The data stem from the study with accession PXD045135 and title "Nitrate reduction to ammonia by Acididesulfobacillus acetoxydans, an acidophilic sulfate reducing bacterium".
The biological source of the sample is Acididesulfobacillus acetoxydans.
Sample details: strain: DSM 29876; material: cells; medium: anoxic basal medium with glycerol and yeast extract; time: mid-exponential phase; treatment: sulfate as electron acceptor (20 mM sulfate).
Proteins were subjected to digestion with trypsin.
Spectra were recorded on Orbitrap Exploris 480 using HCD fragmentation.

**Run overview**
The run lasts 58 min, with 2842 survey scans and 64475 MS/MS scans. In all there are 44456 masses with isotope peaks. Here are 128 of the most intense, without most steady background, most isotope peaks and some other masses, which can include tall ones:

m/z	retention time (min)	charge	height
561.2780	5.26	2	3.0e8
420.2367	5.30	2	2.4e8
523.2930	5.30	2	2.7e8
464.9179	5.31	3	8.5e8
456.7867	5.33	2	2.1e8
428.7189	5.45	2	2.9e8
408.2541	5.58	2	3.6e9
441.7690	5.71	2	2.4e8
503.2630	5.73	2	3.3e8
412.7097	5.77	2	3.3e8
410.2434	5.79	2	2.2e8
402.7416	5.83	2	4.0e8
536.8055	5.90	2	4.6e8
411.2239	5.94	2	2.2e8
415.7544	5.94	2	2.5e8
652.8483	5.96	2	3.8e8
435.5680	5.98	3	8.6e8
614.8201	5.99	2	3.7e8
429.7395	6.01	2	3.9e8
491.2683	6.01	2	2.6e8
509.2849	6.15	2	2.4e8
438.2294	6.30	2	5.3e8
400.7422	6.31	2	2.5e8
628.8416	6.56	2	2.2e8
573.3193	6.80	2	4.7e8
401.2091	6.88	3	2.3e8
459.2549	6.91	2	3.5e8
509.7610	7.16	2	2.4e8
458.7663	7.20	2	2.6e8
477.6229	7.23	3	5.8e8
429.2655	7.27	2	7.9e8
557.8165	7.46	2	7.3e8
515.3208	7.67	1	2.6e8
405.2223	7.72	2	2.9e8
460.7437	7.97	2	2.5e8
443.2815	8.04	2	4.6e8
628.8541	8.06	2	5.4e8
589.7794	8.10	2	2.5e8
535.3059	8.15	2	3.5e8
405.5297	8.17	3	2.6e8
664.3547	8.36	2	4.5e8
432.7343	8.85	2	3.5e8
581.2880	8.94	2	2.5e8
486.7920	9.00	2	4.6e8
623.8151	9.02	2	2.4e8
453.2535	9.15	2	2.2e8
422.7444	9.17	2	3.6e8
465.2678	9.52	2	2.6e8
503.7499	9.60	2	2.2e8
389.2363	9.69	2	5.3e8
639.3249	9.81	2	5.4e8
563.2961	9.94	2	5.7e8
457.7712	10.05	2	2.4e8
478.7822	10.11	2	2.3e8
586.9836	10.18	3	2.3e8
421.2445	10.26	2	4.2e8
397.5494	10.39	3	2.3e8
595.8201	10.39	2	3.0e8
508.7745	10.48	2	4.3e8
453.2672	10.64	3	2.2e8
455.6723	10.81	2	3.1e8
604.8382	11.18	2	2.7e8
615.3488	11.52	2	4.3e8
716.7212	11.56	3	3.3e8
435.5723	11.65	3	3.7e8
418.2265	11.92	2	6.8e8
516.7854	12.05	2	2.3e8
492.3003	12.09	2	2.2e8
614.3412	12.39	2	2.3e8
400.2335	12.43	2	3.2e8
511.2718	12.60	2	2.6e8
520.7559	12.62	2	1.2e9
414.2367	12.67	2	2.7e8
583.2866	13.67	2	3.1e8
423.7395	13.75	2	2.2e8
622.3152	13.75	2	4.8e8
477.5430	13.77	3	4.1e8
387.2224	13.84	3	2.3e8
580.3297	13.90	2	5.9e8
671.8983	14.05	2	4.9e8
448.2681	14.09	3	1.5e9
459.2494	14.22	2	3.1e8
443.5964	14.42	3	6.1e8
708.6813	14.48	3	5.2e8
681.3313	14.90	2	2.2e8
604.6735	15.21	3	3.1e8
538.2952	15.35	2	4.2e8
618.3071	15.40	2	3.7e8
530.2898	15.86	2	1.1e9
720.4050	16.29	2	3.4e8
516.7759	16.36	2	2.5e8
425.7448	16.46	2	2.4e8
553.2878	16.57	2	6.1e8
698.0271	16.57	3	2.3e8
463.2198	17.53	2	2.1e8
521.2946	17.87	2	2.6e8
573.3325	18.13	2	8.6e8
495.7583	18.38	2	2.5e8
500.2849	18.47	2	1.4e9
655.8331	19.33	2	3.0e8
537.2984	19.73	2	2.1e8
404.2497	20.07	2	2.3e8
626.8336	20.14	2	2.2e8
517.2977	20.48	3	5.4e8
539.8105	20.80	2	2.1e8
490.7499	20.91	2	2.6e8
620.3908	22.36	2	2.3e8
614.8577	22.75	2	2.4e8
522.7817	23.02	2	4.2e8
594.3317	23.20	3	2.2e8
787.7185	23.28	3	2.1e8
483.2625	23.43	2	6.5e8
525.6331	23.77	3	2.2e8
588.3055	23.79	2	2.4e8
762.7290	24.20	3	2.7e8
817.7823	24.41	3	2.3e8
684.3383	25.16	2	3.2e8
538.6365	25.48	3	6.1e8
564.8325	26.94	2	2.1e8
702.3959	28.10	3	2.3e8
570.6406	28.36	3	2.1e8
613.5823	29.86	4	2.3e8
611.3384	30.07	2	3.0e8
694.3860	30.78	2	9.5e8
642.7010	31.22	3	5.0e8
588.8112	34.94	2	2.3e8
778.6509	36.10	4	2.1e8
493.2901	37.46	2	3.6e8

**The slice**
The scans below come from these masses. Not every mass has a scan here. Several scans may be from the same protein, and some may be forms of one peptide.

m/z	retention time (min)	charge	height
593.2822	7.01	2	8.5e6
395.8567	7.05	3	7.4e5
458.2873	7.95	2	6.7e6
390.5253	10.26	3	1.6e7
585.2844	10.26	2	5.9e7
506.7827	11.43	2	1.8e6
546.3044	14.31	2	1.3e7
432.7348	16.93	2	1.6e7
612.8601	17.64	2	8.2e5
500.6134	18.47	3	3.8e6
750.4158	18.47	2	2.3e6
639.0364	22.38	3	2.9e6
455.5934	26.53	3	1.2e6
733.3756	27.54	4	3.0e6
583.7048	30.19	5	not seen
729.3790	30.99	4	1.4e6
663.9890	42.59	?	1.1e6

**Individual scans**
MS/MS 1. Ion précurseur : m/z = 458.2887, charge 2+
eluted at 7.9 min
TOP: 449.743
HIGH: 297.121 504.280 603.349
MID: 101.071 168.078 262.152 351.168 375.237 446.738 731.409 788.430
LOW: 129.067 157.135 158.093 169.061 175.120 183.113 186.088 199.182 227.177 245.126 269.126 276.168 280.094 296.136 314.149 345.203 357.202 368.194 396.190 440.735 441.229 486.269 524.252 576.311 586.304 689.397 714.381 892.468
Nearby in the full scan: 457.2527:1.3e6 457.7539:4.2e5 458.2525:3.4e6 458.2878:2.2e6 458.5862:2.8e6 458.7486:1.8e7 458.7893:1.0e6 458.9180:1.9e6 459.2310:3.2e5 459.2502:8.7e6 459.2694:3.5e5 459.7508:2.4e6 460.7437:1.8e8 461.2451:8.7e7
Fragment annotation: y6 689.397 | y1 175.120 | a2 199.182 | y5 576.311 | y2 276.168 | y1-17 158.093 | y6(2+) 345.203 | b2 227.177
Likeliest peptide: IIIGKDTR (fairly confident, 90%)
Likely also present: QGQVELSR, charge 2, m/z 458.75; its peaks: b2 186.088 | y2 262.152 | b3 314.149 | y3 375.237 | y4 504.280 | y5 603.349 | y6 731.409 | y7 788.430

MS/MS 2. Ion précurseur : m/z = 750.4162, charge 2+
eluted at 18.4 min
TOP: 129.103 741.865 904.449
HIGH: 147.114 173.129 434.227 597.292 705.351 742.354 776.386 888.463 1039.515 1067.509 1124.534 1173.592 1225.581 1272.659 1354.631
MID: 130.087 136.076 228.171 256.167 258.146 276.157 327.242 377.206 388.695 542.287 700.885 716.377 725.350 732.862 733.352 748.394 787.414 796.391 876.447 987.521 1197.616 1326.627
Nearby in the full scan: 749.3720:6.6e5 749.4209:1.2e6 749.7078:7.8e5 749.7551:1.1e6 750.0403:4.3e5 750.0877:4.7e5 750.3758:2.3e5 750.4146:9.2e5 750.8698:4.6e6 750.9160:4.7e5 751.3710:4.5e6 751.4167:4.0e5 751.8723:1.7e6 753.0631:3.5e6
Fragment annotation: y12 1173.592 | y13 1272.659 | y9 888.463 | y10 987.521 | b2 228.171 | y8 787.414 | y14(2+) 700.885 | b3 327.242 | y7 716.377
Likeliest peptide: VKVGEVTAALNGEGR (confident, 99%)
Likely also present: RGAAWYAQYGTEK, charge 2, m/z 750.87; its peaks: y1 147.114 | y2 276.157 | y3 377.206 | y4 434.227 | b5 542.287 | y5 597.292 | b6 705.351 | y6 725.350 | b7 776.386 | y7 796.391 | b8 904.449 | b9 1067.509 | b10 1124.534 | b11 1225.581 | b12 1354.631

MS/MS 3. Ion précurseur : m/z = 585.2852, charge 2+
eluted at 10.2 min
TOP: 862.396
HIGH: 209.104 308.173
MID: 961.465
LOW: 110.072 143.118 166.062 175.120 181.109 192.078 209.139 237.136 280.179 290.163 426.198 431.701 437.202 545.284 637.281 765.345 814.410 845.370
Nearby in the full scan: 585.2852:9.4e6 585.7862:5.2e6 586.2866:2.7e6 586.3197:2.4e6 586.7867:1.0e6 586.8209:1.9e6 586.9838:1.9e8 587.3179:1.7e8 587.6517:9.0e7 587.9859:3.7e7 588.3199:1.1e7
Fragment annotation: y7 862.396 | b2 209.104 | b3 308.173 | y8 961.465 | a2 181.109 | y7(2+) 431.701 | y7-17 845.370 | b3-18 290.163 | y1 175.120 | y6 765.345 | internal-HV 237.136 | y5 637.281 | immonium H 110.072 | y3 437.202 | internal-HV-28 209.139 | a3 280.179 | internal-PQAE 426.198
Likeliest peptide: AHVPQAEMMR (confident, 99%)

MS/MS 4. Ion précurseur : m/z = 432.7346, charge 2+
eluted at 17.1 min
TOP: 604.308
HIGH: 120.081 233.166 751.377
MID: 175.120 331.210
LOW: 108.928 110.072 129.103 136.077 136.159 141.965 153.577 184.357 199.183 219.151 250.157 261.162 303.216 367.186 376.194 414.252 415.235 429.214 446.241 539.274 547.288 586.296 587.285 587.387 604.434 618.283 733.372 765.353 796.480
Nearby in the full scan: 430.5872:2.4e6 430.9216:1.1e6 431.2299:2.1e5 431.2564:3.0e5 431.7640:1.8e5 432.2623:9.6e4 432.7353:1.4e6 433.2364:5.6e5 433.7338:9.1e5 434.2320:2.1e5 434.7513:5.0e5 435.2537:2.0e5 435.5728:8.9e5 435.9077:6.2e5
Fragment annotation: y6 604.308 | immonium F 120.081 | a2 233.166 | y7 751.377 | y3 331.210 | y1 175.120 | y5 547.288 | b2 261.162 | y7-18(2+) 367.186 | y6-18 586.296 | y4 446.241 | y6-17 587.285 | y7-18 733.372 | y7(2+) 376.194 | y4-17 429.214
Likeliest peptide: LFGTDGVR (confident, 99%)

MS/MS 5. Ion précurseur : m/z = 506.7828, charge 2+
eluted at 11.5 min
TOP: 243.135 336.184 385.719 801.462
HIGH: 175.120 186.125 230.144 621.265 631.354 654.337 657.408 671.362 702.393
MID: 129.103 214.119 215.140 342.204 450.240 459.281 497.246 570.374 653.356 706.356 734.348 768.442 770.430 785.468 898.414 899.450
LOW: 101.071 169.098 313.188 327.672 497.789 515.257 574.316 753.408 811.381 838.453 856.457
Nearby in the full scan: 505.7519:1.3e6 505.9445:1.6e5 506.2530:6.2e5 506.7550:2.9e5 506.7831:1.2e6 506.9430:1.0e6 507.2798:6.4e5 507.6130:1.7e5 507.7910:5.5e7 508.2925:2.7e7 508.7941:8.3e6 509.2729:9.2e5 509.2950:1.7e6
Fragment annotation: b2 243.135 | y6(2+) 336.184 | y7(2+) 385.719 | y6 671.362 | y4(2+) 230.144 | y1 175.120 | y6-17 654.337 | a2 215.140 | y4 459.281 | b3 342.204 | y8(2+) 450.240 | y6-18 653.356 | internal-PDAGR 497.246 | y7 770.430 | y7-17 753.408 | y6-17(2+) 327.672 | b8 838.453
Likeliest peptide: IEVPDAGRR (confident, 99%)

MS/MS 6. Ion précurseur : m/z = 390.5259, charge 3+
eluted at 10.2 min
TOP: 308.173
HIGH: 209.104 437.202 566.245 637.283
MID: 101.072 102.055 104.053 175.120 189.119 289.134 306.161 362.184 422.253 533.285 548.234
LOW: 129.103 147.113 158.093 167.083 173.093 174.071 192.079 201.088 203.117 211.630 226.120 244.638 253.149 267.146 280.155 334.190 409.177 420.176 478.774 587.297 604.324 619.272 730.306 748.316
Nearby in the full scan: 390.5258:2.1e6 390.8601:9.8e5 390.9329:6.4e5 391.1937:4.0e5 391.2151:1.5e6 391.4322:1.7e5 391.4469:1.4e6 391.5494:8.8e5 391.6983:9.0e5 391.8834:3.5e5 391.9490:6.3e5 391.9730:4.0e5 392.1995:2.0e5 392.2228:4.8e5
Same neutral mass as scan 3, at another charge and at about the same time. Shared peaks include scan 3's b2, b3, y1, y3 and y5.
Fragment annotation: b3 308.173 | y3 437.202 | y4 566.245 | y5 637.283 | b2 209.104 | y1 175.120 | y2 306.161 | immonium E 102.055 | y4-18 548.234 | b5 533.285 | immonium M 104.053 | y2-17 289.134 | immonium Q 101.072 | b5(2+) 267.146 | b6 604.324 | internal-AE 201.088 | b4(2+) 203.117 | y5-18 619.272 | y6-17 748.316 | internal-PQ 226.120 | b6-17 587.297 | y3-17 420.176 | y1-17 158.093 | internal-HVP 334.190 | internal-AE-28 173.093
Likeliest peptide: AHVPQAEMMR (confident, 99%)

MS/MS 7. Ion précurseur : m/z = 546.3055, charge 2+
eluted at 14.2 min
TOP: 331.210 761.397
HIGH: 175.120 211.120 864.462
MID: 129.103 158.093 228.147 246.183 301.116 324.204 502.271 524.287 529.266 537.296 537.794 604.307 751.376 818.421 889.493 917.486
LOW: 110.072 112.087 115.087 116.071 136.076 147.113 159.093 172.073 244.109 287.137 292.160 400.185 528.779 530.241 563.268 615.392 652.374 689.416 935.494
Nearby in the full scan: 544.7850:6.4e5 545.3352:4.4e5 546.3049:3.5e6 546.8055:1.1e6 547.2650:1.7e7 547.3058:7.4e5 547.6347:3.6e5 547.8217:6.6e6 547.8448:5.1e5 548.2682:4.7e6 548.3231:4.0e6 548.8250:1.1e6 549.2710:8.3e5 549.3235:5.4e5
Compared with scan 4, this peptide measures about 227.14 Da heavier. The peaks in common include that scan's y1, y3, y6 and y7.
Fragment annotation: y3 331.210 | b7 761.397 | y1 175.120 | y8 864.462 | b2-17 211.120 | y7 751.376 | y6 604.307 | b8 818.421 | b9 917.486 | a9 889.493 | p-17(2+) 537.794 | b2 228.147 | y1-17 158.093 | p-18(2+) 537.296 | y9-17(2+) 502.271 | b3-17 324.204 | immonium R-17 112.087
Likeliest peptide: ARLFGTDGVR (confident, 99%)

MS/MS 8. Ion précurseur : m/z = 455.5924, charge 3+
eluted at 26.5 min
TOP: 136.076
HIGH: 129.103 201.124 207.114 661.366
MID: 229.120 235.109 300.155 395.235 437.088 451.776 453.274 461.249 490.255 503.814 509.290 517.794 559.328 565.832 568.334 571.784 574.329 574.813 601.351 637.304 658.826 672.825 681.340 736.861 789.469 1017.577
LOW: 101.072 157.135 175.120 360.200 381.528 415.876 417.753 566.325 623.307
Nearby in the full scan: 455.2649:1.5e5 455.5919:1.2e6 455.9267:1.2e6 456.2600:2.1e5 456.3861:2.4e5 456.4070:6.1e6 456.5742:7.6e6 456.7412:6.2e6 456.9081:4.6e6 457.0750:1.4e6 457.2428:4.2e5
Fragment annotation: immonium Y 136.076 | y6 661.366 | internal-SL 201.124 | a2 207.114 | y10(2+) 565.832 | y11(2+) 601.351 | y7 789.469 | y9(2+) 509.290 | y8(2+) 451.776 | b2 235.109 | y7(2+) 395.235 | y5 574.329 | y4 461.249 | internal-AID 300.155 | internal-ID 229.120 | y9 1017.577 | y1 175.120 | immonium Q 101.072 | y3 360.200
Likeliest peptide: YAIDLKSLTQGR (confident, 99%)

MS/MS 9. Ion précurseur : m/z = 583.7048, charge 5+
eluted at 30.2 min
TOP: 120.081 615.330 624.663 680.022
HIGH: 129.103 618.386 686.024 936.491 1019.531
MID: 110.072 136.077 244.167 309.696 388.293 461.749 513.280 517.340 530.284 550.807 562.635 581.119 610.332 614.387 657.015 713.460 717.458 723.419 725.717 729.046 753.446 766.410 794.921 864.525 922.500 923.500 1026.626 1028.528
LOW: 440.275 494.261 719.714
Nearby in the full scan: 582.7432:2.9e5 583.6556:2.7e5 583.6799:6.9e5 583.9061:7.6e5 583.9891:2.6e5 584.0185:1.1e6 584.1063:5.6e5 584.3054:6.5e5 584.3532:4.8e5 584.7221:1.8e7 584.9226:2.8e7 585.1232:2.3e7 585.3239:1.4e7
Fragment annotation: immonium F 120.081 | immonium Y 136.077 | y9(2+) 550.807 | immonium H 110.072 | y8(2+) 494.261
Likeliest peptide: QLTPEMAFHLGQAGAYVLSKEHPHPR (tentative, 60%)
Likely also present: RLQDPLAELVKIEPK, charge 3, m/z 583.68; its peaks: y2 244.167 | b4 513.280 | b5 610.332 | y5 614.387 | y6 713.460 | b6 723.419 | b8 923.500 | y9 1026.626

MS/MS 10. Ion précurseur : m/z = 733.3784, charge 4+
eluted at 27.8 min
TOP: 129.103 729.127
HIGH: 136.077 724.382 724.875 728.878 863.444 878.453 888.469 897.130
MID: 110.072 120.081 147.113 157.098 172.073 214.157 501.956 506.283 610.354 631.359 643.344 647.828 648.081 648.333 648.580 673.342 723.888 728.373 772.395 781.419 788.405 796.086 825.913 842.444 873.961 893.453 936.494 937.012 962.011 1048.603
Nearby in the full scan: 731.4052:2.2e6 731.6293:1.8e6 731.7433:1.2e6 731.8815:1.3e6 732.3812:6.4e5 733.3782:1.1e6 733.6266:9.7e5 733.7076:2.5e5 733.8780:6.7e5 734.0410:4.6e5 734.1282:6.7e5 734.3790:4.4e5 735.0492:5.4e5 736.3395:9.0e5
Fragment annotation: p-17(4+) 729.127 | y23(3+) 863.444 | p-18(4+) 728.878 | immonium Y 136.077 | y24(3+) 897.130 | y14(2+) 781.419 | y23(4+)+2i 648.333 | y16(2+) 873.961 | y6 772.395 | y23(4+) 647.828 | y23(4+)+3i 648.580 | y23(4+)+i 648.081 | a2 214.157 | y11-17(2+) 673.342 | y4 506.283 | y5 643.344 | immonium H 110.072 | immonium F 120.081
Likeliest peptide: QLTPEM[+15.9949]AFHLGQAGAYVLSKEHPHPR (fairly confident, 90%)

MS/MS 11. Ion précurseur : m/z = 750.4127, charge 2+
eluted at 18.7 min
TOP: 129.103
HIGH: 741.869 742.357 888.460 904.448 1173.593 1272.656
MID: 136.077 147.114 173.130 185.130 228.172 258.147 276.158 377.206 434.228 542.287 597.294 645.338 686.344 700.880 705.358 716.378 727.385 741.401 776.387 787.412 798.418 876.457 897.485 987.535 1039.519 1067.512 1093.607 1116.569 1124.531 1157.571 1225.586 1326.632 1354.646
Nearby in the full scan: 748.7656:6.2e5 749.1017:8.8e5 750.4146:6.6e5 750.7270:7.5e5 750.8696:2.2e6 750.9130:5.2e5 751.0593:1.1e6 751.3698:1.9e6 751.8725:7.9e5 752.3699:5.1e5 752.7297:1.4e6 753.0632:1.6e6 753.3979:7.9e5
The same precursor as scan 2 and at about the same time. Recurring here: scan 2's b2, y7, y8, y9, y10, y12, y13 and y14(2+).
Fragment annotation: y13 1272.656 | y12 1173.593 | y9 888.460 | y14(2+) 700.880 | b2 228.172 | y10 987.535 | p-18(2+) 741.401 | y8 787.412 | y6 645.338 | y7 716.378 | y11 1116.569
Likeliest peptide: VKVGEVTAALNGEGR (confident, 99%)
Likely also present: RGAAWYAQYGTEK, charge 2, m/z 750.87; its peaks: y1 147.114 | y2 276.158 | y3 377.206 | y4 434.228 | b5 542.287 | y5 597.294 | b7 776.387 | b8 904.448 | b9 1067.512 | b10 1124.531 | b11 1225.586

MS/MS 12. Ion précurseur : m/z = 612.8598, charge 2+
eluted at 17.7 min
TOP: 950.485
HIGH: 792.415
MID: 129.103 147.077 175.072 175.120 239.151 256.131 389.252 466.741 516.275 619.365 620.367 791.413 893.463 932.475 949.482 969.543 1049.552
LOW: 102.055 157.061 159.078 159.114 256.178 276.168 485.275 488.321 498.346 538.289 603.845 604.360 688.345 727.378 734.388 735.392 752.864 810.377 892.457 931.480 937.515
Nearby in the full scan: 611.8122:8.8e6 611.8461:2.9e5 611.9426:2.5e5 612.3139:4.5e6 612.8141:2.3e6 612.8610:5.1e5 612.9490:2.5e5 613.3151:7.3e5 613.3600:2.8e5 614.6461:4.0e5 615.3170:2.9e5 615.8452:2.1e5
Fragment annotation: y9 969.543 | y1 175.120 | b2-17 239.151 | b7 727.378 | y4 498.346 | b2 256.178 | immonium E 102.055 | b9 937.515 | y9(2+) 485.275
Likeliest peptide: VRPSGTEPLIR (leaning, 75%)

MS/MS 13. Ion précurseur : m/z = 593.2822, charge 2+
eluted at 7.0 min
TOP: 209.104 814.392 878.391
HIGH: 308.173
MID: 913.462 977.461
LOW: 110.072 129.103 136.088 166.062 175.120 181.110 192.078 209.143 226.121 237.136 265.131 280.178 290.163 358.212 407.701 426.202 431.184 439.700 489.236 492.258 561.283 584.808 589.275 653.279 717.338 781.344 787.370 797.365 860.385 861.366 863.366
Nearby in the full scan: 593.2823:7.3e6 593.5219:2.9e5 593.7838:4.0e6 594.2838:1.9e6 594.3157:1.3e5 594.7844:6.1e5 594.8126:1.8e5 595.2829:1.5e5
Relative to scan 6, the neutral mass is about 15.99 Da heavier. The peaks in common include scan 6's b2, b3 and y1. Shifted by that mass: scan 6's y5 to 653.279.
Fragment annotation: b2 209.104 | y7 878.391 | y7-64 814.392 | b3 308.173 | y8-64 913.462 | y8 977.461 | a2 181.110 | y7(2+) 439.700 | b3-18 290.163 | y6 781.344 | y7-17 861.366 | internal-HV 237.136 | a3 280.178 | y5 653.279 | p-64(2+) 561.283 | y1 175.120 | internal-HV-28 209.143 | y8(2+) 489.236 | immonium H 110.072 | y7-64(2+) 407.701 | y7-18 860.385 | internal-PQ 226.121 | internal-PQAE 426.202 | y6-64 717.338 | y7-17(2+) 431.184
Likeliest peptide: AHVPQAEM[+15.9949]MR (tentative, 55%) or AHVPQAEMM[+15.9949]R (tentative, 40%)
Same sequence; the site is what is uncertain.

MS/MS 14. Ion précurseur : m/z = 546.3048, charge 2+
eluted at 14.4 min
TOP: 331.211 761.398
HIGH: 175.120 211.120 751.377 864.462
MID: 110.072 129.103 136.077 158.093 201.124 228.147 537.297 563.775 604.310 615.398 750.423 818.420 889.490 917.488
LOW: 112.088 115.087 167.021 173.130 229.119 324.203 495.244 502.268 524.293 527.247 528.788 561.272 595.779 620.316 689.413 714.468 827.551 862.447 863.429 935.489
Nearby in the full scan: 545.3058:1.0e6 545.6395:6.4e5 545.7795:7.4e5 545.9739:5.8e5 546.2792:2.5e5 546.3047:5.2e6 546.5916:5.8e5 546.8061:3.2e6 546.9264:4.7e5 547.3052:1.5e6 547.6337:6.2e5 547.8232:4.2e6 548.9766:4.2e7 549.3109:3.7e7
The same precursor as scan 7 and at about the same time. The peaks in common include scan 7's b7, b8, b9, y1, y3, y6, y7 and y8.
Fragment annotation: b7 761.398 | y3 331.211 | y1 175.120 | y8 864.462 | b2-17 211.120 | y7 751.377 | b8 818.420 | y6 604.310 | a9 889.490 | b9 917.488 | p-18(2+) 537.297 | b2 228.147 | y1-17 158.093 | y9-17(2+) 502.268 | b3-17 324.203 | immonium R-17 112.088
Likeliest peptide: ARLFGTDGVR (confident, 99%)

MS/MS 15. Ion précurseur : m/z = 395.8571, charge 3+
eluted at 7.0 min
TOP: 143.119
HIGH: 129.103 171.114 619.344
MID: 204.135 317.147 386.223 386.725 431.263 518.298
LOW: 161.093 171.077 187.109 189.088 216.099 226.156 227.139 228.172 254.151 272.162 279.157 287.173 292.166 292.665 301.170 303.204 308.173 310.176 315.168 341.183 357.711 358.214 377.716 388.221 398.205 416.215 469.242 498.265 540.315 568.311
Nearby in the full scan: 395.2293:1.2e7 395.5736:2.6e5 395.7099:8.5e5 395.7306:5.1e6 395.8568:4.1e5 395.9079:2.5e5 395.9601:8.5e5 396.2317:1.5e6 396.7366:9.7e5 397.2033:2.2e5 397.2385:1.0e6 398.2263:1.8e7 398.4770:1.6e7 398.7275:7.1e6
Fragment annotation: b3 308.173
Likeliest peptide: AHVPQAEM[+15.9949]MR (doubtful, 35%) or AHVPQAEMM[+15.9949]R (doubtful, 20%)
Same sequence; the site is what is uncertain.
Likely also present: GLTSGAVKG, charge 2, m/z 395.23; its peaks: b2 171.114 | y2 204.135 | b3 272.162 | y3 303.204 | b5 416.215 | y5 431.263 | y7 619.344

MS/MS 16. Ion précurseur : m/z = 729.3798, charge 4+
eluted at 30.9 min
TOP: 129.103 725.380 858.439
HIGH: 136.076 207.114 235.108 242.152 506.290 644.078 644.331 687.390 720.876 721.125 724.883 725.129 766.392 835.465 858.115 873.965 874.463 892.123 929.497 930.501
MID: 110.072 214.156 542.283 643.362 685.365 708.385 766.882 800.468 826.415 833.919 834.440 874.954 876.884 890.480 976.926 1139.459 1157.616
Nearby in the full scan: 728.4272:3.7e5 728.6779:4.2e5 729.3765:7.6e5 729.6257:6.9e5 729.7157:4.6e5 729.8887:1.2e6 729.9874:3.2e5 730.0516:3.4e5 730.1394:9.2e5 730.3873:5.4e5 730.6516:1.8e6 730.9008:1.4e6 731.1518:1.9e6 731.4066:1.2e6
Compared with scan 10, the neutral mass is about 15.99 Da lighter. Shared peaks include that scan's y4 and y16(2+). Shifted by that mass, divided by the ion's charge: scan 10's y23(3+) to 858.115.
Fragment annotation: b16(2+) 858.439 | p-17(4+)+i 725.380 | p-17(4+) 725.129 | y23(3+) 858.115 | y16(2+)+i 874.463 | immonium Y 136.076 | y17(2+) 930.501 | y16(2+) 873.965 | y4 506.290 | p-18(4+) 724.883 | y25(3+) 929.497 | b2 242.152 | y12-18(2+) 708.385 | y5 643.362 | a2 214.156 | immonium H 110.072 | y9-17(2+) 542.283
Likeliest peptide: QLTPEMAFHLGQAGAYVLSKEHPHPR (tentative, 60%)

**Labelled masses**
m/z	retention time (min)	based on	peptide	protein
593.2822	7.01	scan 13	AHVPQAEM[+15.9949]MR (site uncertain)	Elongation factor G (A0A8S0VWZ4)
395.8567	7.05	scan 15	AHVPQAEM[+15.9949]MR (only a guess)	Elongation factor G (A0A8S0VWZ4), if the peptide is right
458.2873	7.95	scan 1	IIIGKDTR	glmM
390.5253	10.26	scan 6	AHVPQAEMMR	Elongation factor G (A0A8S0VWZ4)
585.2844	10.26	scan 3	AHVPQAEMMR	Elongation factor G (A0A8S0VWZ4)
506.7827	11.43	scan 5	IEVPDAGRR	glmM
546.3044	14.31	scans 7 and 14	ARLFGTDGVR	glmM
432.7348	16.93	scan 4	LFGTDGVR	glmM
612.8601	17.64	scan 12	VRPSGTEPLIR (uncertain)	glmM, if the peptide is right
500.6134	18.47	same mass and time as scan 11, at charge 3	VKVGEVTAALNGEGR	glmM
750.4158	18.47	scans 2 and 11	VKVGEVTAALNGEGR	glmM
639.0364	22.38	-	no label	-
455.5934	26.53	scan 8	YAIDLKSLTQGR	Elongation factor G (A0A8S0VWZ4)
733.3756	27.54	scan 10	QLTPEM[+15.9949]AFHLGQAGAYVLSKEHPHPR	glmM
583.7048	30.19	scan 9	QLTPEMAFHLGQAGAYVLSKEHPHPR (uncertain)	glmM, if the peptide is right
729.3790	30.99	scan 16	QLTPEMAFHLGQAGAYVLSKEHPHPR (uncertain)	glmM, if the peptide is right
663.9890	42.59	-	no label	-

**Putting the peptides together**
- Scans 1, 2, 4, 5, 7, 10, 11 and 14: 6 peptides of Phosphoglucosamine mutase (glmM, A0A8S0WEQ4). These scans cover residues 2-11, 17-50, 150-158 and 391-405 of its 449 residues. Scans 9, 12 and 16 may belong here too.
- Scans 3, 6, 8 and 13: 2 peptides of Elongation factor G (DEACI_2069, A0A8S0VWZ4). These scans cover residues 621-642 of its 673 residues. Scan 15 may belong here too.